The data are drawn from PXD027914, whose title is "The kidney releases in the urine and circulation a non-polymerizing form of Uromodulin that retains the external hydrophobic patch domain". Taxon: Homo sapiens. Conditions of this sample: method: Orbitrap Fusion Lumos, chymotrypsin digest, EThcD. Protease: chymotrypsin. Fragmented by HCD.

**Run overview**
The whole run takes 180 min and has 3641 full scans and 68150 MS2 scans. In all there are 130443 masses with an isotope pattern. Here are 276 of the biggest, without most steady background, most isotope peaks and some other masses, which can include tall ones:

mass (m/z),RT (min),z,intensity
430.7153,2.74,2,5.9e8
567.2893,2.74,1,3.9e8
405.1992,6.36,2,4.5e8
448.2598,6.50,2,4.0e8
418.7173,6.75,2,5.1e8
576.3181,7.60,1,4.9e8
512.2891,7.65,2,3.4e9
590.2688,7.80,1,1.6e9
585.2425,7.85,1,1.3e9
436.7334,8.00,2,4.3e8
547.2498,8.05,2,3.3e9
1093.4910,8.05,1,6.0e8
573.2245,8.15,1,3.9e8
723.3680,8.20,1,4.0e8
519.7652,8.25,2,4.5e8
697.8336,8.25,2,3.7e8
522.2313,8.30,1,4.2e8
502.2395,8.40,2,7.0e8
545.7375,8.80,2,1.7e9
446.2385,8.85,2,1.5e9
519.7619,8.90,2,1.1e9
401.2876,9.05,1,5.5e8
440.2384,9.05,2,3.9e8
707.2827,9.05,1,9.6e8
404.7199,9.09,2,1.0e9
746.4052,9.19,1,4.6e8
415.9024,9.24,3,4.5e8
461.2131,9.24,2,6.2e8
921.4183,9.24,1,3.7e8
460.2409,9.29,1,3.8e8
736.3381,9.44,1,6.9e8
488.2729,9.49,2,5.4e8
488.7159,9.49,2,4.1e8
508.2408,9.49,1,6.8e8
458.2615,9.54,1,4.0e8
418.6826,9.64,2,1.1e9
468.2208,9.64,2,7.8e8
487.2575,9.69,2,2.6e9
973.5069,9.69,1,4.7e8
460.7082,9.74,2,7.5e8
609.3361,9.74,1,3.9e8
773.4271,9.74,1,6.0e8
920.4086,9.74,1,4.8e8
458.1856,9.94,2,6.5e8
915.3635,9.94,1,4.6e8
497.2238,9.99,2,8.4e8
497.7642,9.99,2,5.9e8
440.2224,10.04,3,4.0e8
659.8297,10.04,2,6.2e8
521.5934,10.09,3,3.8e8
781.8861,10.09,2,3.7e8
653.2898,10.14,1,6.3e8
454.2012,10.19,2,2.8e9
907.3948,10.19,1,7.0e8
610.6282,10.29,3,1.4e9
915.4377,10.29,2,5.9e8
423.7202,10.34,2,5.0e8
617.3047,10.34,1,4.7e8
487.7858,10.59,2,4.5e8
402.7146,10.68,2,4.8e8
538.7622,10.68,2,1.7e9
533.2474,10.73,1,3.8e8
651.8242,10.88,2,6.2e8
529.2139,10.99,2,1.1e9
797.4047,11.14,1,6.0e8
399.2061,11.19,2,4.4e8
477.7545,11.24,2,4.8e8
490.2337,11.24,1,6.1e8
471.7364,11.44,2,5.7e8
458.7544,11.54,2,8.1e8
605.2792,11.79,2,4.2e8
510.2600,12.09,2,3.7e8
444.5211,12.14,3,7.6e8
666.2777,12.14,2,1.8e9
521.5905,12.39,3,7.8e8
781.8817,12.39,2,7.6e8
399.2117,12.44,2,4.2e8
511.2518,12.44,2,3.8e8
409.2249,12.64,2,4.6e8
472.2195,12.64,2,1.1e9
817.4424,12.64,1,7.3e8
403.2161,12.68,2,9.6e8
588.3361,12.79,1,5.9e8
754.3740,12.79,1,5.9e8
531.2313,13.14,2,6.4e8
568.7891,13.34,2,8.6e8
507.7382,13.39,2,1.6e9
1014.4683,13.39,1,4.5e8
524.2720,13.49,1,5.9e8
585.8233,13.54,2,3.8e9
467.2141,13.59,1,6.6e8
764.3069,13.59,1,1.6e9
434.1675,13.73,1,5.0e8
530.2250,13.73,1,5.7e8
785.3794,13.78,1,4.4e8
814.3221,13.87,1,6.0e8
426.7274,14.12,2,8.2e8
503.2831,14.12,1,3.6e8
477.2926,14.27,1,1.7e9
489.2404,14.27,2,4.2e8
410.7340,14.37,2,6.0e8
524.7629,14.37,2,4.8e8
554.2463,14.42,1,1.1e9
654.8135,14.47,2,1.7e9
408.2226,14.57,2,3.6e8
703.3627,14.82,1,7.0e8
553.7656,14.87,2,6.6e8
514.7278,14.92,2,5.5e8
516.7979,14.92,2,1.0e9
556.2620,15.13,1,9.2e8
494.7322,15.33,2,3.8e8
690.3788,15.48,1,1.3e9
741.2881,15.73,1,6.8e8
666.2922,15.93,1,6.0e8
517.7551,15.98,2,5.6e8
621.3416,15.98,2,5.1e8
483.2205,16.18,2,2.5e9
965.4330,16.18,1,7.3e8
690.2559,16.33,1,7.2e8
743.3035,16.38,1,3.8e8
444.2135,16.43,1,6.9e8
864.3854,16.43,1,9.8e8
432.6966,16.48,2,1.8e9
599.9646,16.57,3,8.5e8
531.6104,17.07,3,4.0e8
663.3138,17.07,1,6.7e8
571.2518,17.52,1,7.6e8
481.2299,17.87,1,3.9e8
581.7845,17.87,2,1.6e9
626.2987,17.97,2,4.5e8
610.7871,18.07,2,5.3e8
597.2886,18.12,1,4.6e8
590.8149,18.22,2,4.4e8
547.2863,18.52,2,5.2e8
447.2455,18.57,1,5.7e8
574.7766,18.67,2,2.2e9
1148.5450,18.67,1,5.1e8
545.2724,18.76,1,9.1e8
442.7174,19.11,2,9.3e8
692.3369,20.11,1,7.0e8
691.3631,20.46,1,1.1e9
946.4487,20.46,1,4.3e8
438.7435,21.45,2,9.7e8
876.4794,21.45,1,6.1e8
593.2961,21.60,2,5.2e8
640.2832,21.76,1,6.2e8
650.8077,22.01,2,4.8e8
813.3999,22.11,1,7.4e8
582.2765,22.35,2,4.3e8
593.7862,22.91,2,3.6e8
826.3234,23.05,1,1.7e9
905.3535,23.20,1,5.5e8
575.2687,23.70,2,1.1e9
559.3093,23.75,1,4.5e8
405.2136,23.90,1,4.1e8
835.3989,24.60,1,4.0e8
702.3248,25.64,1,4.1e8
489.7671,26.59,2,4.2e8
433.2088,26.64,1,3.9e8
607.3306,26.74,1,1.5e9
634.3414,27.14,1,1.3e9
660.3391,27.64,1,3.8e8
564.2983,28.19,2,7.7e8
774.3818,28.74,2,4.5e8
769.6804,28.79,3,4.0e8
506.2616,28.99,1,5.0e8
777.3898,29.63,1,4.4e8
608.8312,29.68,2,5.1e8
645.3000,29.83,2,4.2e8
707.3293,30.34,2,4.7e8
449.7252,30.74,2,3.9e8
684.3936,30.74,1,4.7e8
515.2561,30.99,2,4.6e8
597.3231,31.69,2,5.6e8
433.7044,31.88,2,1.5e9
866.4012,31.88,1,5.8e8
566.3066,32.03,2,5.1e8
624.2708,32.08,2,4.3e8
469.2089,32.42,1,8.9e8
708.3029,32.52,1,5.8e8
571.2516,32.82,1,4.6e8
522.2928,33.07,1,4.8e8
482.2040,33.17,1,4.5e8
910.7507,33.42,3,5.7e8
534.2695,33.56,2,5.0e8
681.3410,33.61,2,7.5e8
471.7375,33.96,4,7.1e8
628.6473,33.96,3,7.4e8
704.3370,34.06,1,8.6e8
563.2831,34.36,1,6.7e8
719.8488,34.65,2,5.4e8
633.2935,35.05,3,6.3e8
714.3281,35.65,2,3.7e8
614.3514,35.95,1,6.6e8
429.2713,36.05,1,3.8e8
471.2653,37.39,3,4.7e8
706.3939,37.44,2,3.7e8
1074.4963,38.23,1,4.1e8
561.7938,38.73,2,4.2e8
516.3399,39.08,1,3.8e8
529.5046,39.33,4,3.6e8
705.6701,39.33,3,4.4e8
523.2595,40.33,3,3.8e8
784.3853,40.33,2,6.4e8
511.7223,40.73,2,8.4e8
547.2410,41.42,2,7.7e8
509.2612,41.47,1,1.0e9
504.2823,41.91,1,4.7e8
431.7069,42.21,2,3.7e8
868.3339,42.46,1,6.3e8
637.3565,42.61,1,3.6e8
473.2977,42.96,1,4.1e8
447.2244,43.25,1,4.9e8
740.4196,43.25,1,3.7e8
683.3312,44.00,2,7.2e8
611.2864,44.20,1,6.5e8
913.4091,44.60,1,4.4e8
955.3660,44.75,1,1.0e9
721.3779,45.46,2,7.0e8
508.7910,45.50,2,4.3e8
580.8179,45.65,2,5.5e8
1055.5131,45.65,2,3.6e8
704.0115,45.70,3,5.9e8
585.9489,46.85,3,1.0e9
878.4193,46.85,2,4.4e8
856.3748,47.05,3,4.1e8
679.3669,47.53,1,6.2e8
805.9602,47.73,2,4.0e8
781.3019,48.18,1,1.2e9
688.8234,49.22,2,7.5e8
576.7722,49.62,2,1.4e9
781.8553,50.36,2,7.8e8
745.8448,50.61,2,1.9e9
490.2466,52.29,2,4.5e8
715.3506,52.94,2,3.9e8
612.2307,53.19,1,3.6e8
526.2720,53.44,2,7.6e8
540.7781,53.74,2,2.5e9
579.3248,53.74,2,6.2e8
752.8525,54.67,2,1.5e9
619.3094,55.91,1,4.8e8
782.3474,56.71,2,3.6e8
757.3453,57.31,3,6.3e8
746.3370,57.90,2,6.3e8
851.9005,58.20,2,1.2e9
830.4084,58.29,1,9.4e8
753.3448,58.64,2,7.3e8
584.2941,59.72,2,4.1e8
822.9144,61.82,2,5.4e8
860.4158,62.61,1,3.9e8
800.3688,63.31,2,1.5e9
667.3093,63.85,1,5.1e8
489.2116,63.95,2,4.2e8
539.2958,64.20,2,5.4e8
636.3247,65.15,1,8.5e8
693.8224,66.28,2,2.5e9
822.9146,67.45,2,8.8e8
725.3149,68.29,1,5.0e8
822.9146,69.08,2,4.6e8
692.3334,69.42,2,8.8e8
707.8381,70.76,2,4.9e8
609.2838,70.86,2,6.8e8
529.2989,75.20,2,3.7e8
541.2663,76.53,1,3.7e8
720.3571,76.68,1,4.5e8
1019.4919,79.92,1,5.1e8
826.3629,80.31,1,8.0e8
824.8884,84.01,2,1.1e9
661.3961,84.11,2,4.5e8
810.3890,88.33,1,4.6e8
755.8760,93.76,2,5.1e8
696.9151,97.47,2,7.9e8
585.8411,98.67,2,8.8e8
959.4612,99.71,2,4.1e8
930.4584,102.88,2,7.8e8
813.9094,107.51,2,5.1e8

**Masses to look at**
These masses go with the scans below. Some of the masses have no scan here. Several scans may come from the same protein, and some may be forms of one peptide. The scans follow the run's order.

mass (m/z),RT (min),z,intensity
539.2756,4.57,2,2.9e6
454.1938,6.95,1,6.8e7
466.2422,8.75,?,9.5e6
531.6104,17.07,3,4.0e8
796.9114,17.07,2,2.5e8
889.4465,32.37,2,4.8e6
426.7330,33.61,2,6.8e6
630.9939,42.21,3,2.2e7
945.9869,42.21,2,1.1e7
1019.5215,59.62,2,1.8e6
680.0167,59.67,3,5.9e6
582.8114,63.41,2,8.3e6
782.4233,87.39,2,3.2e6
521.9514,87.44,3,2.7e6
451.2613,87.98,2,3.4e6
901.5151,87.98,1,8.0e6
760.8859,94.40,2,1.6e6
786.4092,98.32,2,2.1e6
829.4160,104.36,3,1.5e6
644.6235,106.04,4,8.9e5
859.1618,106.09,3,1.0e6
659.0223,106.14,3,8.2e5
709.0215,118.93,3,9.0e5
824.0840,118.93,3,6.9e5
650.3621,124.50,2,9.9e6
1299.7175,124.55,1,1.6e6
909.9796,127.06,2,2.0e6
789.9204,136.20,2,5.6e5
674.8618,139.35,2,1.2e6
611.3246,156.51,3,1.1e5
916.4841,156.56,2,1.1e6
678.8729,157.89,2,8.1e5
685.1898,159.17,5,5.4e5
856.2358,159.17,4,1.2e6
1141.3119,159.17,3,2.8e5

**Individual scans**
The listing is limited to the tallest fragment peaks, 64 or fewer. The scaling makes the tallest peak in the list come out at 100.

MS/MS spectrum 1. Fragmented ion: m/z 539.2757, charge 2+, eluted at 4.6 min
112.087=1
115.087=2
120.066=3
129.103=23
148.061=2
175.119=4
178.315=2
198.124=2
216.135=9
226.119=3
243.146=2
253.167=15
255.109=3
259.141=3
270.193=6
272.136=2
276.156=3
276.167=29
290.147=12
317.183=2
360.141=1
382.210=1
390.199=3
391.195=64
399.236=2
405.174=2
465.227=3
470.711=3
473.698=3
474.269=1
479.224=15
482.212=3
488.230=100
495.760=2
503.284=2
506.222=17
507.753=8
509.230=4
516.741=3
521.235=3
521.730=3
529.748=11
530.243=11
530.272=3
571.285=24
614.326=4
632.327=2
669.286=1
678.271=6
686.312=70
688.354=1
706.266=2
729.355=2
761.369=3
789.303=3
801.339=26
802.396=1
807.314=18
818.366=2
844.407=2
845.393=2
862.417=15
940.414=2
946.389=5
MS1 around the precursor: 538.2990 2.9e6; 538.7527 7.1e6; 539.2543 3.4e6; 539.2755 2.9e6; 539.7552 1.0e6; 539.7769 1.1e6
ID: SKTEELNKE [0.90]
Protein: Keratin, type I cytoskeletal 16 (KRT16, P08779) (or a close relative), a common contaminant
Peak labels: y1 (148.061); y2 (276.156); y3 (390.199); y4 (503.284); y5 (632.327); y6 (761.369); y7 (862.417); y8^2 (495.760); b2 (216.135); b3 (317.183); b6 (688.354); b7 (802.396); y7-H2O (844.407); y7-NH3 (845.393); b2-H2O (198.124); p-H2O^2 (530.272)

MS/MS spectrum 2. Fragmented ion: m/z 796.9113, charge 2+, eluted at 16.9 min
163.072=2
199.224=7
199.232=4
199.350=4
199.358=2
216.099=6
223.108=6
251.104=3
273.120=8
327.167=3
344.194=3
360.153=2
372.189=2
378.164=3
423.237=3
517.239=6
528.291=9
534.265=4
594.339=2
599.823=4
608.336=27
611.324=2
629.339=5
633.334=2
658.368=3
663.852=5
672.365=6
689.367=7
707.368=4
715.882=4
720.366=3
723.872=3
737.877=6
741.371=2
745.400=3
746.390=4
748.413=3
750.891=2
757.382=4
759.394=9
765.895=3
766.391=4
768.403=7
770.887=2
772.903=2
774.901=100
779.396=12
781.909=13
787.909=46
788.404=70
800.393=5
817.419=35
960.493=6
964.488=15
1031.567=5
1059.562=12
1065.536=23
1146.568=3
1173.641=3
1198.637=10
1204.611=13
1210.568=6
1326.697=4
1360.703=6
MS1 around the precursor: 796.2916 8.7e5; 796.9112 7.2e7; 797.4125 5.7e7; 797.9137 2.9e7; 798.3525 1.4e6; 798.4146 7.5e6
ID: TNGVRTFPSVRQSSG [0.99]
Peak labels: y2 (163.072); y4 (378.164); y5 (534.265); y6 (633.334); y7 (720.366); y8 (817.419); y9 (964.488); y10 (1065.536); y11^2 (611.324); y13^2 (689.367); y14^2 (746.390); b2 (216.099); b3 (273.120); b4 (372.189); b5 (528.291); b6 (629.339); b9 (960.493); b10 (1059.562); b11^2 (608.336); b12^2 (672.365); b13^2 (715.882); b14^2 (759.394); y4-H2O (360.153); y5-NH3 (517.239); y8-NH3 (800.393); y11-NH3 (1204.611); y13-NH3 (1360.703); y14-NH3^2 (737.877); b11-NH3 (1198.637); b11-NH3^2 (599.823); b12-NH3 (1326.697); b12-NH3^2 (663.852); b13-NH3^2 (707.368); b14-NH3^2 (750.891); a4 (344.194); a10 (1031.567); p-H2O^2 (787.909); p-NH3^2 (788.404)

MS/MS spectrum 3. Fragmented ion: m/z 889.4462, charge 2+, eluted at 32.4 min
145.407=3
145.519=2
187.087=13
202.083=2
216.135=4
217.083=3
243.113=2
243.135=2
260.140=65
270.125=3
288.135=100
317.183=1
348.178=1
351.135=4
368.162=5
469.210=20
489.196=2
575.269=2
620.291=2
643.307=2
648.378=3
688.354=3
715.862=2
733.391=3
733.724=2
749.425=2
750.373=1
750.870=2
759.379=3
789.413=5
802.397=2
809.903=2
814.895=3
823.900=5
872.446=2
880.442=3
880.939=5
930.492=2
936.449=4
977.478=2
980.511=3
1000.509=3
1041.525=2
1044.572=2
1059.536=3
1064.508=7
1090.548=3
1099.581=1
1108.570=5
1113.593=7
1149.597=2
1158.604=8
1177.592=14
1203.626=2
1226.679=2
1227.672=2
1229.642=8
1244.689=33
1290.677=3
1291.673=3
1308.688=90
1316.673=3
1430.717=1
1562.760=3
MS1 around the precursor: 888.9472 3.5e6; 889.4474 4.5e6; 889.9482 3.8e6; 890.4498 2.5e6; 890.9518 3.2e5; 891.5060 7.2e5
Compared with scan 1, this peptide measures about 700.34 Da heavier. The peaks in common include scan 1's b2, b3, b6 and b7. Shifted by that mass: that scan's y3 to 1090.548 (y10 here), y4 to 1203.626 (y11 here), y7 to 1562.760 (y14 here).
ID: SKTEELNKEVASNSEL [0.99]
Protein: Keratin, type I cytoskeletal 16 (KRT16, P08779) (or a close relative), a common contaminant
Peak labels: y3 (348.178); y6 (620.291); y10 (1090.548); y11 (1203.626); y14 (1562.760); b2 (216.135); b3 (317.183); b5 (575.269); b6 (688.354); b7 (802.397); b8 (930.492); b9 (1059.536); b10 (1158.604); b11 (1229.642); b12 (1316.673); b13 (1430.717); b13^2 (715.862); b14^2 (759.379); b15^2 (823.900); y2-H2O (243.135); b9-H2O (1041.525); b14-H2O^2 (750.373); b14-NH3^2 (750.870); b15-H2O^2 (814.895); p-H2O^2 (880.442); p-NH3^2 (880.939)

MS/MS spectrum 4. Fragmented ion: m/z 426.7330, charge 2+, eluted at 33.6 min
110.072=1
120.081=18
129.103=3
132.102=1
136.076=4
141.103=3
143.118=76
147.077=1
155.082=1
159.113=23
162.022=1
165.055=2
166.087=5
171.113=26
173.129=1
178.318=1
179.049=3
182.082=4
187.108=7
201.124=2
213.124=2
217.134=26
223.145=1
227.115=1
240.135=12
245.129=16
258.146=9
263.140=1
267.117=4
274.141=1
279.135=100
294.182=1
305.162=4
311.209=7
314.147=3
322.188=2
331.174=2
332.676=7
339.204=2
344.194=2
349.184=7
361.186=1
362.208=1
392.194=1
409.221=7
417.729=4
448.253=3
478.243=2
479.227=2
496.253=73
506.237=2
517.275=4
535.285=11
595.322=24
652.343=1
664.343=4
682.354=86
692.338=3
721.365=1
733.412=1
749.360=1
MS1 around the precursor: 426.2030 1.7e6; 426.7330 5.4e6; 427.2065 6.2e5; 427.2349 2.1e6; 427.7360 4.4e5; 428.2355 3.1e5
ID: GLSVSSRF [0.99]
Protein: Keratin, type I cytoskeletal 16 (KRT16, P08779) (or a close relative), a common contaminant
Peak labels: y1 (166.087); y2 (322.188); y3 (409.221); y4 (496.253); y5 (595.322); y6 (682.354); b2 (171.113); b3 (258.146); b7^2 (344.194); y2-NH3 (305.162); y3-NH3 (392.194); y4-H2O (478.243); y4-NH3 (479.227); y6-H2O (664.343); y6-H2O^2 (332.676); b3-H2O (240.135); b4-H2O (339.204); a2 (143.118); p-H2O^2 (417.729); internal-SV-CO (159.113); internal-LS-CO (173.129); internal-SV (187.108); internal-LS (201.124); internal-SVS (274.141); internal-SSR (331.174); immonium F (120.081)

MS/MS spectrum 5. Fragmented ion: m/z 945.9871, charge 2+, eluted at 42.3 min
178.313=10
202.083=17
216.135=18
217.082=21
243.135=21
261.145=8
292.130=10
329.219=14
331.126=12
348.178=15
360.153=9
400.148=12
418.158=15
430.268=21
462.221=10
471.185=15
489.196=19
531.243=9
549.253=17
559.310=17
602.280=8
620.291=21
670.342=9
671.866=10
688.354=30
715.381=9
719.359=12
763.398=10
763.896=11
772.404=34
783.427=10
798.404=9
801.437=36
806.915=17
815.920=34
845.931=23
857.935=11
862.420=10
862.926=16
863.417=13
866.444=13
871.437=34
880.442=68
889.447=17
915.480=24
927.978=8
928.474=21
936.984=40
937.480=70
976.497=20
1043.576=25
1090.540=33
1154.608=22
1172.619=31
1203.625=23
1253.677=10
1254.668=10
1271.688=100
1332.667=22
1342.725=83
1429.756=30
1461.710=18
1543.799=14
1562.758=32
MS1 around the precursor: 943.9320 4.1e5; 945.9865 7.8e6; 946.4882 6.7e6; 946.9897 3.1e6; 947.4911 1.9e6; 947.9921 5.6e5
Compared with scan 3, the neutral mass is about 113.08 Da heavier. Shared peaks include scan 3's y3, y6, y10, y11 and y14. Shifted by that mass: scan 3's b2 to 329.219 (b3 here), b3 to 430.268 (b4 here), b5 to 688.354 (b6 here), b6 to 801.437 (b7 here), b7 to 915.480 (b8 here).
ID: LSKTEELNKEVASNSEL [0.99]
Protein: Keratin, type I cytoskeletal 16 (KRT16, P08779) (or a close relative), a common contaminant
Peak labels: y2 (261.145); y3 (348.178); y4 (462.221); y5 (549.253); y6 (620.291); y7 (719.359); y9 (976.497); y10 (1090.540); y11 (1203.625); y12 (1332.667); y13 (1461.710); y14 (1562.758); y15^2 (845.931); y16^2 (889.447); b3 (329.219); b4 (430.268); b5 (559.310); b6 (688.354); b7 (801.437); b8 (915.480); b9 (1043.576); b10 (1172.619); b11 (1271.688); b12 (1342.725); b12^2 (671.866); b13 (1429.756); b13^2 (715.381); b14 (1543.799); b14^2 (772.404); b15^2 (815.920); b16^2 (880.442); y2-H2O (243.135); y5-H2O (531.243); y6-H2O (602.280); b6-H2O (670.342); b7-H2O (783.427); b10-H2O (1154.608); b11-H2O (1253.677); b11-NH3 (1254.668); b14-H2O^2 (763.398); b14-NH3^2 (763.896); b15-H2O^2 (806.915); b16-H2O^2 (871.437); p-H2O^2 (936.984); p-NH3^2 (937.480); internal-SN (202.083); internal-SK (216.135); internal-SE (217.082); internal-NSE (331.126); internal-ASNS (360.153); internal-SNSE (418.158)

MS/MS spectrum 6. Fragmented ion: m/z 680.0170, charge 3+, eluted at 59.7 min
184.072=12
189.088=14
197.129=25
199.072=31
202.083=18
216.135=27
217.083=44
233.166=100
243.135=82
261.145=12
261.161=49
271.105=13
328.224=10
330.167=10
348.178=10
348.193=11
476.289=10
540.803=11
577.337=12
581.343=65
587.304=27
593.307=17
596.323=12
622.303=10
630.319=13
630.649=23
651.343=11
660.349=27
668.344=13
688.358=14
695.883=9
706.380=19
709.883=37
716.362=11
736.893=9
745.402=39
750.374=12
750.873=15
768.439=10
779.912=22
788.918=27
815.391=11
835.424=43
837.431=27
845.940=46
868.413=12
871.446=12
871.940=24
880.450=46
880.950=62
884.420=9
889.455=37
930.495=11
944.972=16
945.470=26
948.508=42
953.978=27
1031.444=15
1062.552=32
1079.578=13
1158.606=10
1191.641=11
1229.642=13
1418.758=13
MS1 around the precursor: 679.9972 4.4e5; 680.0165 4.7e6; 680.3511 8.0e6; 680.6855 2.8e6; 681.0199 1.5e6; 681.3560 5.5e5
Compared with scan 5, the neutral mass is about 147.07 Da heavier. Recurring here: scan 5's y2 and y3. Shifted by that mass: scan 5's b3 to 476.289 (b4 here), b4 to 577.337 (b5 here), b5 to 706.380 (b6 here), b6 to 835.424 (b7 here), b7 to 948.508 (b8 here).
ID: FLSKTEELNKEVASNSEL [0.99]
Protein: Keratin, type I cytoskeletal 16 (KRT16, P08779) (or a close relative), a common contaminant
Peak labels: y2 (261.145); y3 (348.178); b2 (261.161); b3 (348.193); b4 (476.289); b5 (577.337); b6 (706.380); b7 (835.424); b8 (948.508); b9 (1062.552); b11^2 (660.349); b12 (1418.758); b12^2 (709.883); b13^2 (745.402); b14^2 (788.918); b15^2 (845.940); b16^2 (889.455); b17^2 (953.978); y2-H2O (243.135); y3-H2O (330.167); y11-H2O^2 (593.307); b8-H2O (930.495); b11-H2O^2 (651.343); b13-NH3^2 (736.893); b14-H2O^2 (779.912); b15-NH3^2 (837.431); b16-H2O^2 (880.450); b16-NH3^2 (880.950); b17-H2O^2 (944.972); b17-NH3^2 (945.470); a2 (233.166); internal-SN-H2O (184.072); internal-SE-CO (189.088); internal-SE-H2O (199.072); internal-SN (202.083); internal-SK (216.135); internal-SE (217.083)

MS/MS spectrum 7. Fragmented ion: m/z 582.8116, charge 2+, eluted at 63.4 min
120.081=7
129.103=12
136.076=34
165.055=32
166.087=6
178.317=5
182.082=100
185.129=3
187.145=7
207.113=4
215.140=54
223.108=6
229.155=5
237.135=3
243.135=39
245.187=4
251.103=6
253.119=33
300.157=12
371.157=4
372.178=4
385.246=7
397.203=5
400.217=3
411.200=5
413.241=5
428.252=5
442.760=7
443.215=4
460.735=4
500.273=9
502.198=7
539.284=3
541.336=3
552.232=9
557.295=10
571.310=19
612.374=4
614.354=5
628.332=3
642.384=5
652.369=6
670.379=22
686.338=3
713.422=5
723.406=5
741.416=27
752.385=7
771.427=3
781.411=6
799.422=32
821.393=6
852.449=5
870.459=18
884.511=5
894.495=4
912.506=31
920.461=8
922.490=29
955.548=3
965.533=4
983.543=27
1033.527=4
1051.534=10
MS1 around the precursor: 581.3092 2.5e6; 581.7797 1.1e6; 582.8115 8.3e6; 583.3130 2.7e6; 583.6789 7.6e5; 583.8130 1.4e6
ID: IEGLKEELAY [0.99]
Protein: Keratin, type I cytoskeletal 16 (KRT16, P08779) (or a close relative), a common contaminant
Peak labels: y1 (182.082); y2 (253.119); y6 (752.385); y8 (922.490); y9 (1051.534); b2 (243.135); b3 (300.157); b4 (413.241); b5 (541.336); b6 (670.379); b7 (799.422); b7^2 (400.217); b8 (912.506); b9 (983.543); y9-H2O (1033.527); b6-H2O (652.369); b7-H2O (781.411); b8-H2O (894.495); b9-H2O (965.533); a2 (215.140); a4 (385.246); a6 (642.384); a7 (771.427); a8 (884.511); a9 (955.548); internal-LA (185.129); internal-EEL (372.178); internal-EGLK (428.252); internal-EELA (443.215); internal-LKEE (500.273); immonium Y (136.076)

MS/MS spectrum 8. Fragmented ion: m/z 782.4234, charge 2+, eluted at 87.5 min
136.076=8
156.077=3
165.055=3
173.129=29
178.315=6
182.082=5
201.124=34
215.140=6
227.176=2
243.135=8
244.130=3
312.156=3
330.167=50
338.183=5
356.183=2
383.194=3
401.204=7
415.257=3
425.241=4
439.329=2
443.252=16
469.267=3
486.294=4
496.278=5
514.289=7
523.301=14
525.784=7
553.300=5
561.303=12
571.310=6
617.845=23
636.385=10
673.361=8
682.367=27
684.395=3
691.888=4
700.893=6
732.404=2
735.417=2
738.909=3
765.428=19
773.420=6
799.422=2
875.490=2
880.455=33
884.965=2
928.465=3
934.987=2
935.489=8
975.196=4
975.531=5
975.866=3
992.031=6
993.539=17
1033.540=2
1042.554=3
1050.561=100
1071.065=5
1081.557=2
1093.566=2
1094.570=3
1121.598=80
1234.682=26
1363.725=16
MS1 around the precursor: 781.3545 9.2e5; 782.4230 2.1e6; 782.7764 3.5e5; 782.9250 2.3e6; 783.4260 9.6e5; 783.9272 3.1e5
ID: SLELAGLDEIGKRY [0.99]
Protein: Renin receptor (ATP6AP2, O75787)
Peak labels: y1 (182.082); y2 (338.183); y4 (523.301); y5 (636.385); y6 (765.428); y7 (880.455); y8 (993.539); y9 (1050.561); y9^2 (525.784); y10 (1121.598); y10^2 (561.303); y11 (1234.682); y11^2 (617.845); y12 (1363.725); y12^2 (682.367); y13^2 (738.909); b2 (201.124); b3 (330.167); b4 (443.252); b5 (514.289); b6 (571.310); b7 (684.395); b8 (799.422); b9 (928.465); b13^2 (691.888); y8-H2O (975.531); y9-NH3 (1033.540); y12-H2O^2 (673.361); b3-H2O (312.156); b4-H2O (425.241); b5-H2O (496.278); b6-H2O (553.300); a2 (173.129); a4 (415.257); a5 (486.294); p-H2O^2 (773.420); internal-LE-CO (215.140); internal-LE (243.135); immonium Y (136.076)

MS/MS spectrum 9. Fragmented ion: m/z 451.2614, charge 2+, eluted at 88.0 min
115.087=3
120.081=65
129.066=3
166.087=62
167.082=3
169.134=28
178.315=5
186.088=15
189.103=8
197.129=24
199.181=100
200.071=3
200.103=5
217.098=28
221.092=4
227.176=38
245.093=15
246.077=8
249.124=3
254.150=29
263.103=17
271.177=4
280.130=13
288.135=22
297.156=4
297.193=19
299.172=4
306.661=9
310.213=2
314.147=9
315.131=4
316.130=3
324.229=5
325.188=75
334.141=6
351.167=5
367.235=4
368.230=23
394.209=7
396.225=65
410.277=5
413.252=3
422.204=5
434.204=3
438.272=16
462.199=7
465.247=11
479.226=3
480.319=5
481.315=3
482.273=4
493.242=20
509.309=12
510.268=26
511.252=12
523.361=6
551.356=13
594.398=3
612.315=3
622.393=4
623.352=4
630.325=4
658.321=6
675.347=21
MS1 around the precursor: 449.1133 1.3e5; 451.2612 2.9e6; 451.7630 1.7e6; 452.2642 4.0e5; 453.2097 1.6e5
ID: ILPVGAANF [0.90]
Peak labels: y1 (166.087); y2 (280.130); y3 (351.167); y4 (422.204); y5 (479.226); y7 (675.347); b2 (227.176); b3 (324.229); b5 (480.319); b6 (551.356); b7 (622.393); y2-NH3 (263.103); y3-NH3 (334.141); y5-NH3 (462.199); y7-NH3 (658.321); a2 (199.181); a6 (523.361); a7 (594.398); internal-GAA (200.103); internal-PVG (254.150); internal-VGAA (299.172); internal-LPV (310.213); internal-GAAN (314.147); internal-PVGA (325.188); internal-LPVG (367.235); internal-PVGAA (396.225); internal-PVGAAN (510.268); immonium F (120.081)

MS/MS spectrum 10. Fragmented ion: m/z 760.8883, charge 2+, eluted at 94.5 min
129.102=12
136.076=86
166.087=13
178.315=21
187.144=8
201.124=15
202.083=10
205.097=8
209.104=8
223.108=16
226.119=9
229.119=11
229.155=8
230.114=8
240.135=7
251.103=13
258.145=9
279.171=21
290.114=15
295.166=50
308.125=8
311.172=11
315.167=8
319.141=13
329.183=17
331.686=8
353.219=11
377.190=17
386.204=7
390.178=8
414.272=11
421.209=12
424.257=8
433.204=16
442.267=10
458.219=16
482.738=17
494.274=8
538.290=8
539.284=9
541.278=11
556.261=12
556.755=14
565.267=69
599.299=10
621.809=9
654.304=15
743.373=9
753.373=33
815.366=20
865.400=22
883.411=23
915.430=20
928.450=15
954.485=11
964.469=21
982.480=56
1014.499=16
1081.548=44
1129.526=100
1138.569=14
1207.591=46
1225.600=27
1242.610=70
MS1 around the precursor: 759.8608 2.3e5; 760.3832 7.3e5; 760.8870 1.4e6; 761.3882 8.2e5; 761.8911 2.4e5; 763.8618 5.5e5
ID: NSLSRNNEVDLLF [0.95]
Protein: Renin receptor (ATP6AP2, O75787)
Peak labels: y1 (166.087); y2 (279.171); b2 (202.083); b3 (315.167); b8 (915.430); b8^2 (458.219); b9 (1014.499); b10 (1129.526); b10^2 (565.267); b11 (1242.610); b11^2 (621.809); b5-NH3 (541.278); b10-H2O^2 (556.261); b10-NH3^2 (556.755)

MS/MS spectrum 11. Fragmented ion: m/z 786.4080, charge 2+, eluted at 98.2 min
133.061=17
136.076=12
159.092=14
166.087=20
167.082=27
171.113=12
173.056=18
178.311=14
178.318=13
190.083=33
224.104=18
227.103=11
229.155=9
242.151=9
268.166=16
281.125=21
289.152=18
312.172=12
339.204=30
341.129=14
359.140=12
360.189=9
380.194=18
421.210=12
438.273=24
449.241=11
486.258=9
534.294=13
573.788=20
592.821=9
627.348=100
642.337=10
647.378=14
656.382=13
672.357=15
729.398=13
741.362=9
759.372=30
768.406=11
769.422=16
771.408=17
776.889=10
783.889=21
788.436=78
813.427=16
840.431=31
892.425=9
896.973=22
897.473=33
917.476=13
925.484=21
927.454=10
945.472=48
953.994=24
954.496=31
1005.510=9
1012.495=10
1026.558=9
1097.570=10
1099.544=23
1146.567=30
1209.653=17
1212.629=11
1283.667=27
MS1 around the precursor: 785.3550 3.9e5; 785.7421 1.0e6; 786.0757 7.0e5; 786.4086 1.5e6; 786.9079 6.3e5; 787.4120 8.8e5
ID: SVKEDLSWPGLAVGN [0.99]
Protein: Renin receptor (ATP6AP2, O75787)
Peak labels: y1 (133.061); y2 (190.083); y3 (289.152); y4 (360.189); y7 (627.348); y8 (813.427); b6 (672.357); b8 (945.472); b10 (1099.544); b11 (1212.629); b12 (1283.667); b12^2 (642.337); y2-NH3 (173.056); b8-H2O (927.454); a8 (917.476); internal-GLA (242.151); internal-PGL (268.166); internal-PGLA (339.204); internal-PGLAV (438.273); internal-KEDL (486.258); immonium W (159.092)

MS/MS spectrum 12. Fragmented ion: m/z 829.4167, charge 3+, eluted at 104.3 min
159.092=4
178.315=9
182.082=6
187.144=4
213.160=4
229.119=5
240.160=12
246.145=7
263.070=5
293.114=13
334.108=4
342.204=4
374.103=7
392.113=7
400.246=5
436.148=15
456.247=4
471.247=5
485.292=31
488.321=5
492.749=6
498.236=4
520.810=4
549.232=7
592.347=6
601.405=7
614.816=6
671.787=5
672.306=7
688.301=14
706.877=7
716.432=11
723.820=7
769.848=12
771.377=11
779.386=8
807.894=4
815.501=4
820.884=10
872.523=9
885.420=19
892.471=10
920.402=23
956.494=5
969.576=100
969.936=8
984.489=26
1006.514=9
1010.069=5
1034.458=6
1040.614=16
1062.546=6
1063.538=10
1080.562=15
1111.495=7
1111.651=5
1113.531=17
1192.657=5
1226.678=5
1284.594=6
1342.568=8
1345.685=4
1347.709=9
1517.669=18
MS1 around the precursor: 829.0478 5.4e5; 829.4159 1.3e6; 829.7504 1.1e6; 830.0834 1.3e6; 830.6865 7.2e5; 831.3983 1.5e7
ID: RGQTGGDVNVEM[+15.9949]DAAPGVDLSRIL [0.99]
Protein: Keratin, type I cytoskeletal 16 (KRT16, P08779) (or a close relative), a common contaminant
Peak labels: y4 (488.321); y5 (601.405); y6 (716.432); y7 (815.501); y8 (872.523); y9 (969.576); y9^2 (485.292); y10 (1040.614); y10^2 (520.810); y11 (1111.651); y12 (1226.678); b7 (672.306); b8 (771.377); b9 (885.420); b10 (984.489); b10^2 (492.749); b11 (1113.531); b13^2 (688.301); b14^2 (723.820); b15 (1517.669); a10 (956.494); internal-VE (229.119); internal-M[+15.9949]D (263.070); internal-M[+15.9949]DA (334.108); internal-EM[+15.9949]D-H2O (374.103); internal-EM[+15.9949]D (392.113)

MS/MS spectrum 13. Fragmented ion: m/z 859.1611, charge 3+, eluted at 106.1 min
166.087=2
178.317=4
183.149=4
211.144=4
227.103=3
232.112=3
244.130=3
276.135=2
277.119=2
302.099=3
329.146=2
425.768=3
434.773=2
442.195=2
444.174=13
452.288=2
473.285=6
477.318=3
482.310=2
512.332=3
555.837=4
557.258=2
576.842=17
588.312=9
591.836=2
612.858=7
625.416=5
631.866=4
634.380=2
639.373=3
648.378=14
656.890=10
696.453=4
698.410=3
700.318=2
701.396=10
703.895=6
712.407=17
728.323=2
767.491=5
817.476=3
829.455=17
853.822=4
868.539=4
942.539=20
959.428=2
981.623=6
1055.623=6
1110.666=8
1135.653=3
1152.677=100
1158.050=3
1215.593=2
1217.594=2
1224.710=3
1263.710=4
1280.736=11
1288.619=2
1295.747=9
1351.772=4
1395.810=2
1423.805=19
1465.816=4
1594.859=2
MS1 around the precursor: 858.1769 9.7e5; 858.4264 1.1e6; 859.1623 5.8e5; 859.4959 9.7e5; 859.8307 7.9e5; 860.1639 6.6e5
ID: RNKIIAATIENAQPILQIDNARL [0.99]
Protein: Keratin, type I cytoskeletal 16 (KRT16, P08779) (or a close relative), a common contaminant
Peak labels: y4 (473.285); y5 (588.312); y6 (701.396); y7 (829.455); y8 (942.539); y9 (1055.623); y10 (1152.677); y10^2 (576.842); y11 (1280.736); y12 (1351.772); y13 (1465.816); y14 (1594.859); b4 (512.332); b5 (625.416); b6 (696.453); b7 (767.491); b8 (868.539); b8^2 (434.773); b9 (981.623); b10 (1110.666); b10^2 (555.837); b11 (1224.710); b11^2 (612.858); b12 (1295.747); b12^2 (648.378); b13 (1423.805); b13^2 (712.407); b15^2 (817.476); y10-NH3 (1135.653); y11-NH3 (1263.710); y11-H2O^2 (631.866); b8-H2O^2 (425.768); b9-H2O^2 (482.310); b12-H2O^2 (639.373); b13-NH3^2 (703.895); a13 (1395.810); internal-PI-CO (183.149); internal-PI (211.144); internal-AAT (244.130); internal-QPIL (452.288)

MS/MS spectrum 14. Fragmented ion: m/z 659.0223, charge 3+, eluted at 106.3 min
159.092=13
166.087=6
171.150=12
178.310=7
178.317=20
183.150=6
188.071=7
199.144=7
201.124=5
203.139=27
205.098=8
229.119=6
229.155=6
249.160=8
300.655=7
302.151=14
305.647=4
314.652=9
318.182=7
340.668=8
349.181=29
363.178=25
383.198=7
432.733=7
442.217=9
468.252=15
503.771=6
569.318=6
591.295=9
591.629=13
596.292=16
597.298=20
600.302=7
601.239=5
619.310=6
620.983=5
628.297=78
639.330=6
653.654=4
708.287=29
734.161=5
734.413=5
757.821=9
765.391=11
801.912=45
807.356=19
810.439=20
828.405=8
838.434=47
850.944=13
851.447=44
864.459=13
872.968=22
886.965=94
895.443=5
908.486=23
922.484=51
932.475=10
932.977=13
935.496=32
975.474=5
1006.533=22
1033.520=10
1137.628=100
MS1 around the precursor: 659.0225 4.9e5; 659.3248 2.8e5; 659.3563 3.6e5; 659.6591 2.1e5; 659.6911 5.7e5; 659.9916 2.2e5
ID: RNGNWPIPGERIPDVAAL [0.99]
Protein: Renin receptor (ATP6AP2, O75787)
Peak labels: y2 (203.139); y11 (1137.628); y11^2 (569.318); b4 (442.217); b5 (628.297); b5^2 (314.652); b6^2 (363.178); b7 (838.434); b8^2 (468.252); b11^2 (639.330); b14^2 (801.912); b15^2 (851.447); b16^2 (886.965); b17^2 (922.484); b5-H2O^2 (305.647); b9-NH3 (975.474); a5 (600.302); a7 (810.439); immonium W (159.092)

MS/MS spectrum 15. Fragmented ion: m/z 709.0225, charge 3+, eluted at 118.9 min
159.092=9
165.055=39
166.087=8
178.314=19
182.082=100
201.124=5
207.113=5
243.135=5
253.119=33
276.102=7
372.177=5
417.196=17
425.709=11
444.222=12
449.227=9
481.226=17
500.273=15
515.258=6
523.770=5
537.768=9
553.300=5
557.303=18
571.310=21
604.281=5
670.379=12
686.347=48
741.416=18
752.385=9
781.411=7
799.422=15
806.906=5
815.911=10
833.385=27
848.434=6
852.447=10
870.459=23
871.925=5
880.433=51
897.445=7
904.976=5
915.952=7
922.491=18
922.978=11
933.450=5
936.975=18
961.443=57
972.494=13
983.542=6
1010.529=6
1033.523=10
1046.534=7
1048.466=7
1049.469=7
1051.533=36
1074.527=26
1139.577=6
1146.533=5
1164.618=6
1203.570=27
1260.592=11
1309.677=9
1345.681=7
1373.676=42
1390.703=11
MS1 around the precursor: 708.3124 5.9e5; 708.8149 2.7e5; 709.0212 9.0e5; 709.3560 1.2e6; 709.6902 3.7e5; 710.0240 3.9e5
Relative to scan 7, this peptide measures about 960.44 Da heavier. The peaks in common include that scan's y1, y2, y6, y8 and y9. Shifted by that mass, divided by the ion's charge: that scan's b2 to 1203.570 (b10 here), b3 to 1260.592 (b11 here), b4 to 1373.676 (b12 here), b7^2 to 880.433 (b15^2 here).
ID: ARTDLEM[+15.9949]QIEGLKEELAY [0.99]
Protein: Keratin, type I cytoskeletal 16 (KRT16, P08779) (or a close relative), a common contaminant
Peak labels: y1 (182.082); y2 (253.119); y6 (752.385); y8 (922.491); y9 (1051.533); y10 (1164.618); b4 (444.222); b5 (557.303); b6 (686.347); b7 (833.385); b7^2 (417.196); b8 (961.443); b8^2 (481.226); b9 (1074.527); b9^2 (537.768); b10 (1203.570); b11 (1260.592); b12 (1373.676); b14^2 (815.911); b15^2 (880.433); b16^2 (936.975); b17^2 (972.494); y9-H2O (1033.523); b8-CH4SO (897.445); b9-CH4SO (1010.529); b10-CH4SO (1139.577); b12-CH4SO (1309.677); b14-H2O^2 (806.906); b15-NH3^2 (871.925); a8 (933.450); a9 (1046.534); a12 (1345.681); internal-LE (243.135); internal-M[+15.9949]Q (276.102); internal-EEL (372.177); internal-LKEE (500.273)

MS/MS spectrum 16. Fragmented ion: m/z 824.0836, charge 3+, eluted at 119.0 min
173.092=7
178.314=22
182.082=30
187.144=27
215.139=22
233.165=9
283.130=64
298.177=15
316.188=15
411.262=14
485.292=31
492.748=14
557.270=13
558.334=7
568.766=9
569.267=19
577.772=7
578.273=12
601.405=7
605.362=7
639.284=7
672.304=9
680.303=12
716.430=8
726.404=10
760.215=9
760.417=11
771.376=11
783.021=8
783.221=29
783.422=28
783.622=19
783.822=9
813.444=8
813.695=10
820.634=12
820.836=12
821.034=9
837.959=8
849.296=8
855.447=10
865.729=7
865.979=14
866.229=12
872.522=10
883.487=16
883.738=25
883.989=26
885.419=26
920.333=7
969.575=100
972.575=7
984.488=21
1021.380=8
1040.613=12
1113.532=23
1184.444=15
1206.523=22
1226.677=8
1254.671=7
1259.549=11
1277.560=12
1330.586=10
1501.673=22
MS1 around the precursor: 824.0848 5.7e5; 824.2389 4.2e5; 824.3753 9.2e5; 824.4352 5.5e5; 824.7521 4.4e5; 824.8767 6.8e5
Against scan 12, the neutral mass is about 16.00 Da lighter. The peaks in common include that scan's b11, y5, y6, y8, y9, y9^2, y10 and y12. Shifted by that mass, divided by the ion's charge: that scan's b13^2 to 680.303, b15 to 1501.673.
ID: RGQTGGDVNVEMDAAPGVDLSRIL [0.99]
Protein: Keratin, type I cytoskeletal 16 (KRT16, P08779) (or a close relative), a common contaminant
Peak labels: y5 (601.405); y6 (716.430); y8 (872.522); y9 (969.575); y9^2 (485.292); y10 (1040.613); y12 (1226.677); b7 (672.304); b8 (771.376); b9 (885.419); b10 (984.488); b10^2 (492.748); b11 (1113.532); b13^2 (680.303); b15 (1501.673)

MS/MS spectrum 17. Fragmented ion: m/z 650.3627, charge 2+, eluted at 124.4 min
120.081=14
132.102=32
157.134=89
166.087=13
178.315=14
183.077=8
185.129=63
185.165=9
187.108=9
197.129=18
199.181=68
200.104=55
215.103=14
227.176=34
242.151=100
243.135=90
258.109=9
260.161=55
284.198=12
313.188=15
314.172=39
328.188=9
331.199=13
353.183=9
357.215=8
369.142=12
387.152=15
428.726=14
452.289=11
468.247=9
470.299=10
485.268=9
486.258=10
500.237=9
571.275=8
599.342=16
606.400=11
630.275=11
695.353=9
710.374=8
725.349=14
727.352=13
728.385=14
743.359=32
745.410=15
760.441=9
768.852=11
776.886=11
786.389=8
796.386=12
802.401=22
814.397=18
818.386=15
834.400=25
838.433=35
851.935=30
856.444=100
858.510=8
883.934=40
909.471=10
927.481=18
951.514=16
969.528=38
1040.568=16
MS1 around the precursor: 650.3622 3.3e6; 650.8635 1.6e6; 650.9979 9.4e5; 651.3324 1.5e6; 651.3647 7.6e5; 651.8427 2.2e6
ID: LIGSVEEQLAQL [0.99]
Protein: Keratin, type I cytoskeletal 16 (KRT16, P08779) (or a close relative), a common contaminant
Peak labels: y1 (132.102); y2 (260.161); y3 (331.199); b2 (227.176); b3 (284.198); b5 (470.299); b6 (599.342); b7 (728.385); b8 (856.444); b9 (969.528); b10 (1040.568); y2-H2O (242.151); y2-NH3 (243.135); y3-H2O (313.188); y3-NH3 (314.172); b5-H2O (452.289); b7-H2O (710.374); b8-H2O (838.433); b9-H2O (951.514); a2 (199.181); internal-LA-CO (157.134); internal-LA (185.129); internal-SV (187.108); internal-AQ (200.104); internal-EQ (258.109); internal-IGSV (357.215); internal-EEQ-H2O (369.142); internal-EEQ (387.152); internal-EEQL (500.237)

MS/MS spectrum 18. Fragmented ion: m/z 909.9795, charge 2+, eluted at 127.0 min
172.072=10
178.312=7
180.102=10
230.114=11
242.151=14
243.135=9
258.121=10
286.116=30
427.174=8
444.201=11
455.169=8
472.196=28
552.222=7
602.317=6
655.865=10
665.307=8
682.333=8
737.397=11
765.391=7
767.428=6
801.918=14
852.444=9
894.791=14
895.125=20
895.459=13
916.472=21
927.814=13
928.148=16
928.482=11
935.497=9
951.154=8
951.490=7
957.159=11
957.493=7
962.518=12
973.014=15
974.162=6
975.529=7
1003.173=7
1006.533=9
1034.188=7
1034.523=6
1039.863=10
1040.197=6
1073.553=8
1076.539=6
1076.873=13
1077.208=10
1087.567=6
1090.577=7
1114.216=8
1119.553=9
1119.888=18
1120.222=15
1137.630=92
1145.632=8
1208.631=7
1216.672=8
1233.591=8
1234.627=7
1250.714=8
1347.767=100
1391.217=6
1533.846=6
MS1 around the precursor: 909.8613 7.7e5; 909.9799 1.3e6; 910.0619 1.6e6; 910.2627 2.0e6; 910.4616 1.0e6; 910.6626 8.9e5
Compared with scan 14, this peptide measures about 156.10 Da lighter. Shared peaks include scan 14's y11. Moved by the same mass: scan 14's b4 to 286.116 (b3 here), b5 to 472.196 (b4 here), b7 to 682.333 (b6 here).
ID: NGNWPIPGERIPDVAAL [0.90]
Protein: Renin receptor (ATP6AP2, O75787)
Peak labels: y11 (1137.630); y12 (1250.714); y13 (1347.767); y14 (1533.846); y14^2 (767.428); b2 (172.072); b3 (286.116); b4 (472.196); b6 (682.333); b11 (1234.627); b4-NH3 (455.169); b5-NH3 (552.222); b6-NH3 (665.307); a3 (258.121); a4 (444.201); internal-VAA (242.151)

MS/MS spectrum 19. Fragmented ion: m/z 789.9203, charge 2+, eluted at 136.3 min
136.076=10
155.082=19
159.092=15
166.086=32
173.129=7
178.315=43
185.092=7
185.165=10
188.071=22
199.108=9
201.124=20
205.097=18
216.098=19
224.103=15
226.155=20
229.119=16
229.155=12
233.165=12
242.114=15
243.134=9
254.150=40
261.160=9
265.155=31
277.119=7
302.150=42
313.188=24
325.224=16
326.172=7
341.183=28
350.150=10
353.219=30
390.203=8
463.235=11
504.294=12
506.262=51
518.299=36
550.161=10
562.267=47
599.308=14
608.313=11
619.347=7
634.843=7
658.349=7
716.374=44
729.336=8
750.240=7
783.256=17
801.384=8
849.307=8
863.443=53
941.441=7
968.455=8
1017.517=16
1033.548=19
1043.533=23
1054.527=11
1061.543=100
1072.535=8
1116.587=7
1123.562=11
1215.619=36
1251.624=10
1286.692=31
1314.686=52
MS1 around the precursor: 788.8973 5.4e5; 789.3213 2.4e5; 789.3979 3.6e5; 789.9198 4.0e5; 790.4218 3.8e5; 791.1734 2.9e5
ID: IRSFPDFPTPGVVF [0.99]
Protein: Adenine phosphoribosyltransferase (APRT, P07741)
Peak labels: y1 (166.086); y2 (265.155); y5 (518.299); y6 (619.347); b4 (504.294); b6 (716.374); b7 (863.443); b9 (1061.543); b11 (1215.619); b11^2 (608.313); b12 (1314.686); b9-H2O (1043.533); b11-H2O^2 (599.308); a9 (1033.548); a12 (1286.692); internal-PGV (254.150); internal-PGVV (353.219)

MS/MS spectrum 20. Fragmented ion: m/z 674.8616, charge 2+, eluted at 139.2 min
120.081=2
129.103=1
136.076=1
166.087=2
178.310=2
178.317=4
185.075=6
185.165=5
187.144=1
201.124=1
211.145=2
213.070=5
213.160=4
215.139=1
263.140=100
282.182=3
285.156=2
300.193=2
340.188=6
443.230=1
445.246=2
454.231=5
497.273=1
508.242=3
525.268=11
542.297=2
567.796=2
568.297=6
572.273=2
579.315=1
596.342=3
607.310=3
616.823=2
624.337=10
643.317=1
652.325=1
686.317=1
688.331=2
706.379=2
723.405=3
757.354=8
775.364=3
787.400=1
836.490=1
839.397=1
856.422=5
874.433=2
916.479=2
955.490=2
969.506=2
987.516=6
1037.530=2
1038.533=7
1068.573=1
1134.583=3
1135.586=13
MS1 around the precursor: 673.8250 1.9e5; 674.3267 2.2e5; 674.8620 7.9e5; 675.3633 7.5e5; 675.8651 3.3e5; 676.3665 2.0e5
ID: VISYPLENAVPF [0.99]
Protein: Renin receptor (ATP6AP2, O75787)
Peak labels: y1 (166.087); y2 (263.140); b2 (213.160); b3 (300.193); b8 (916.479); b9 (987.516); b3-H2O (282.182); b4-H2O (445.246); b5-H2O (542.297); b9-H2O (969.506); b10-H2O (1068.573); a2 (185.165); internal-IS (201.124); internal-PL (211.145); internal-NAV (285.156); internal-PLE (340.188); internal-PLEN (454.231); internal-PLENA (525.268); internal-PLENAV (624.337); immonium F (120.081); immonium Y (136.076)

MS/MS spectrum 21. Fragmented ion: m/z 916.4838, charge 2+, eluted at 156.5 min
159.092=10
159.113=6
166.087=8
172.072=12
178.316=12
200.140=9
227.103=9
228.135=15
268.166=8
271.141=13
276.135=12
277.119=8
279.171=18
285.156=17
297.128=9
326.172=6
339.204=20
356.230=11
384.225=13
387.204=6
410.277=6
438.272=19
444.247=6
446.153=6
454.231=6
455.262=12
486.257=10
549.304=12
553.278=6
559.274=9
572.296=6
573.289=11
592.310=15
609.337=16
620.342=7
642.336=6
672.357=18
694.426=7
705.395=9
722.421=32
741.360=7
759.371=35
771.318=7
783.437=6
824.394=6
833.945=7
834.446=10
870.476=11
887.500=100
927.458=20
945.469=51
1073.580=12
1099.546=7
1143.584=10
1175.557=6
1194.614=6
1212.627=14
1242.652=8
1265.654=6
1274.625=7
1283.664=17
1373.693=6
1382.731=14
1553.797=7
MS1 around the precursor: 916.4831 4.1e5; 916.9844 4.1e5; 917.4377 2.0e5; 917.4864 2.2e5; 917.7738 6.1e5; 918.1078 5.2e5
Against scan 11, the neutral mass is about 260.15 Da heavier. Shared peaks include that scan's b6, b8, b10, b11, b12 and b12^2. Shifted by that mass: that scan's y3 to 549.304 (y5 here), y4 to 620.342 (y6 here), y7 to 887.500 (y9 here), y8 to 1073.580 (y10 here).
ID: SVKEDLSWPGLAVGNLF [0.99]
Protein: Renin receptor (ATP6AP2, O75787)
Peak labels: y1 (166.087); y2 (279.171); y5 (549.304); y6 (620.342); y9 (887.500); y10 (1073.580); b4 (444.247); b5 (559.274); b6 (672.357); b8 (945.469); b10 (1099.546); b11 (1212.627); b12 (1283.664); b12^2 (642.336); b13 (1382.731); b15 (1553.797); b16^2 (833.945); y9-NH3 (870.476); y11-NH3 (1143.584); b8-H2O (927.458); b11-H2O (1194.614); b12-H2O (1265.654); a2 (159.113); internal-GN (172.072); internal-NL-CO (200.140); internal-NL (228.135); internal-PGL (268.166); internal-VGN (271.141); internal-GNL (285.156); internal-PGLA (339.204); internal-VGNL (384.225); internal-LSW (387.204); internal-PGLAV (438.272); internal-KEDL (486.257); immonium W (159.092); b16^2 isotope (834.446)

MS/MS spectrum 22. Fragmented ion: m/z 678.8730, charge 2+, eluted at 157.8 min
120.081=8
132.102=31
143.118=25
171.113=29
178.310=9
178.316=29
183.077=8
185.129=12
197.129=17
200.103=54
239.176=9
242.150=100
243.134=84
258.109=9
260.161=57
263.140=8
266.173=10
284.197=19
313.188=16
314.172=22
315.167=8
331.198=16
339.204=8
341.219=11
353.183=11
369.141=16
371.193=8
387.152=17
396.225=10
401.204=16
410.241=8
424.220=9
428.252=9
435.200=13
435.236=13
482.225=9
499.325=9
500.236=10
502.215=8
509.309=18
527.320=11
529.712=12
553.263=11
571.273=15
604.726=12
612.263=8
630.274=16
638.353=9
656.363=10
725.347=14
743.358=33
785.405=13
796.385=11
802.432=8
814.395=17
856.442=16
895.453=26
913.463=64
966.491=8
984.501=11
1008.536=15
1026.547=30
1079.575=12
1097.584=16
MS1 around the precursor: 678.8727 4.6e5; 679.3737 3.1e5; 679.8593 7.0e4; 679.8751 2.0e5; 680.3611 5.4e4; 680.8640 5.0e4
Against scan 17, this peptide measures about 57.02 Da heavier. The peaks in common include scan 17's y1, y2 and y3. Shifted by that mass: that scan's b2 to 284.197 (b3 here), b3 to 341.219 (b4 here), b5 to 527.320 (b6 here), b6 to 656.363 (b7 here), b7 to 785.405 (b8 here).
ID: GLIGSVEEQLAQL [0.99]
Protein: Keratin, type I cytoskeletal 16 (KRT16, P08779) (or a close relative), a common contaminant
Peak labels: y1 (132.102); y2 (260.161); y3 (331.198); b2 (171.113); b3 (284.197); b4 (341.219); b5 (428.252); b6 (527.320); b7 (656.363); b8 (785.405); b9 (913.463); b10 (1026.547); b11 (1097.584); y2-H2O (242.150); y2-NH3 (243.134); y3-H2O (313.188); y3-NH3 (314.172); b5-H2O (410.241); b6-H2O (509.309); b7-H2O (638.353); b9-H2O (895.453); b10-H2O (1008.536); b11-H2O (1079.575); a2 (143.118); a6 (499.325); internal-LA (185.129); internal-AQ (200.103); internal-EQ (258.109); internal-EQL-H2O (353.183); internal-EEQ-H2O (369.141); internal-EQL (371.193); internal-EEQ (387.152); internal-EEQL (500.236)

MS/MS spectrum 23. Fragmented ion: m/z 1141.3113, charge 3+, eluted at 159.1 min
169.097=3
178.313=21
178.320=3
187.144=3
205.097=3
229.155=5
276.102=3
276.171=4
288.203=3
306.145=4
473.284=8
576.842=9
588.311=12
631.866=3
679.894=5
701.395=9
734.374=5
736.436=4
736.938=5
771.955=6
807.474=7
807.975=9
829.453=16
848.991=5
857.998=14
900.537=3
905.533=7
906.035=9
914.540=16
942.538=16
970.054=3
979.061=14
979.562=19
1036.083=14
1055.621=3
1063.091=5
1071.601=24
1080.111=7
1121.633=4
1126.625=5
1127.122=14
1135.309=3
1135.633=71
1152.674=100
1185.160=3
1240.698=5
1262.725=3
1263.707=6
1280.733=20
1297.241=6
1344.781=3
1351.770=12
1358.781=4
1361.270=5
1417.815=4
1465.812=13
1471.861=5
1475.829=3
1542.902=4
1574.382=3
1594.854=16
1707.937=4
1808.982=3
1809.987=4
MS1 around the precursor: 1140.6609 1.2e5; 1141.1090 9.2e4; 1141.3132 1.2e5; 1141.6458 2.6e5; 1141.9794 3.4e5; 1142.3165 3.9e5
Against scan 13, this peptide measures about 846.45 Da heavier. Shared peaks include that scan's y8, y9, y10, y10^2, y11, y12, y13 and y14. Moved by the same mass, divided by the ion's charge: scan 13's b4 to 1358.781 (b11 here), b5 to 1471.861 (b12 here), b6 to 1542.902 (b13 here), b8^2 to 857.998 (b15^2 here), b10^2 to 979.061 (b17^2 here).
ID: FKTIEDLRNKIIAATIENAQPILQIDNARL [0.99]
Protein: Keratin, type I cytoskeletal 16 (KRT16, P08779) (or a close relative), a common contaminant
Peak labels: y2 (288.203); y4 (473.284); y5 (588.311); y6 (701.395); y7 (829.453); y8 (942.538); y9 (1055.621); y10 (1152.674); y10^2 (576.842); y11 (1280.733); y12 (1351.770); y13 (1465.812); y14 (1594.854); y15 (1707.937); y16 (1808.982); y24^2 (1344.781); b2 (276.171); b6 (734.374); b11 (1358.781); b11^2 (679.894); b12 (1471.861); b12^2 (736.436); b13 (1542.902); b13^2 (771.955); b14^2 (807.474); b15^2 (857.998); b16^2 (914.540); b17^2 (979.061); b18^2 (1036.083); b19^2 (1071.601); b20^2 (1135.633); b22^2 (1240.698); b23^2 (1297.241); b24^2 (1361.270); b25^2 (1417.815); y11-H2O (1262.725); y11-NH3 (1263.707); y11-H2O^2 (631.866); y20-H2O^2 (1080.111); b15-H2O^2 (848.991); b16-H2O^2 (905.533); b17-H2O^2 (970.054); b19-NH3^2 (1063.091); b20-H2O^2 (1126.625); b20-NH3^2 (1127.122); p-H2O^3 (1135.309); b12^2 isotope (736.938); b14^2 isotope (807.975); b16-H2O^2 isotope (906.035); b17^2 isotope (979.562); y16 isotope (1809.987)

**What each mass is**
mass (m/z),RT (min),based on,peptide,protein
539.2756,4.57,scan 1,SKTEELNKE,"KRT16 (or a close relative), a contaminant"
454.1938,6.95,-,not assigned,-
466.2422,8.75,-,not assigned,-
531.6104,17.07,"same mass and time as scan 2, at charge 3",TNGVRTFPSVRQSSG,-
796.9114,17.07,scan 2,TNGVRTFPSVRQSSG,-
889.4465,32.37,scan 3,SKTEELNKEVASNSEL,"KRT16 (or a close relative), a contaminant"
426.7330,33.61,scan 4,GLSVSSRF,"KRT16 (or a close relative), a contaminant"
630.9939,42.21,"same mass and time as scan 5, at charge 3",LSKTEELNKEVASNSEL,"KRT16 (or a close relative), a contaminant"
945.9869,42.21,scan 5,LSKTEELNKEVASNSEL,"KRT16 (or a close relative), a contaminant"
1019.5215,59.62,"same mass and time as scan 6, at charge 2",FLSKTEELNKEVASNSEL,"KRT16 (or a close relative), a contaminant"
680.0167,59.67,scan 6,FLSKTEELNKEVASNSEL,"KRT16 (or a close relative), a contaminant"
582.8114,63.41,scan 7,IEGLKEELAY,"KRT16 (or a close relative), a contaminant"
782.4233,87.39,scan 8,SLELAGLDEIGKRY,ATP6AP2
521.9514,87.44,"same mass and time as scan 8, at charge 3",SLELAGLDEIGKRY,ATP6AP2
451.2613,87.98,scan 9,ILPVGAANF,-
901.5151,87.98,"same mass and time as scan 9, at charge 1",ILPVGAANF,-
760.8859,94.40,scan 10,NSLSRNNEVDLLF,ATP6AP2
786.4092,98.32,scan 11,SVKEDLSWPGLAVGN,ATP6AP2
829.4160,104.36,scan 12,RGQTGGDVNVEM[+15.9949]DAAPGVDLSRIL,"KRT16 (or a close relative), a contaminant"
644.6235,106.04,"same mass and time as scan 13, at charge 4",RNKIIAATIENAQPILQIDNARL,"KRT16 (or a close relative), a contaminant"
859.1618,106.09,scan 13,RNKIIAATIENAQPILQIDNARL,"KRT16 (or a close relative), a contaminant"
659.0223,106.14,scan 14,RNGNWPIPGERIPDVAAL,ATP6AP2
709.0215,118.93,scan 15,ARTDLEM[+15.9949]QIEGLKEELAY,"KRT16 (or a close relative), a contaminant"
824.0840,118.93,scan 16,RGQTGGDVNVEMDAAPGVDLSRIL,"KRT16 (or a close relative), a contaminant"
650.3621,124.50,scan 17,LIGSVEEQLAQL,"KRT16 (or a close relative), a contaminant"
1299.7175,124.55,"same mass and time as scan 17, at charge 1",LIGSVEEQLAQL,"KRT16 (or a close relative), a contaminant"
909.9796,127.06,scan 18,NGNWPIPGERIPDVAAL,ATP6AP2
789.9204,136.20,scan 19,IRSFPDFPTPGVVF,APRT
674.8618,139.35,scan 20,VISYPLENAVPF,ATP6AP2
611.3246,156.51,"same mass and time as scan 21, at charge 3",SVKEDLSWPGLAVGNLF,ATP6AP2
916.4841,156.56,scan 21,SVKEDLSWPGLAVGNLF,ATP6AP2
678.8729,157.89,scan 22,GLIGSVEEQLAQL,"KRT16 (or a close relative), a contaminant"
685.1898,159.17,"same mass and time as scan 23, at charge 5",FKTIEDLRNKIIAATIENAQPILQIDNARL,"KRT16 (or a close relative), a contaminant"
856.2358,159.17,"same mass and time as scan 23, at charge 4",FKTIEDLRNKIIAATIENAQPILQIDNARL,"KRT16 (or a close relative), a contaminant"
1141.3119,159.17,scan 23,FKTIEDLRNKIIAATIENAQPILQIDNARL,"KRT16 (or a close relative), a contaminant"

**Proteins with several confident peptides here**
- Scans 1, 3, 4, 5, 6, 7, 12, 13, 15, 16, 17, 22 and 23: 12 peptides of Keratin, type I cytoskeletal 16 (KRT16, P08779), a common contaminant. These scans cover residues 49-56, 168-197, 233-250, 263-286, 308-325 and 377-389 of its 473 residues. 5 of the peptides could also come from a close relative.
- Scans 8, 10, 11, 14, 18, 20 and 21: 7 peptides of Renin receptor (ATP6AP2, O75787). These scans cover residues 31-48, 53-69, 93-104, 171-183 and 213-226 of its 350 residues.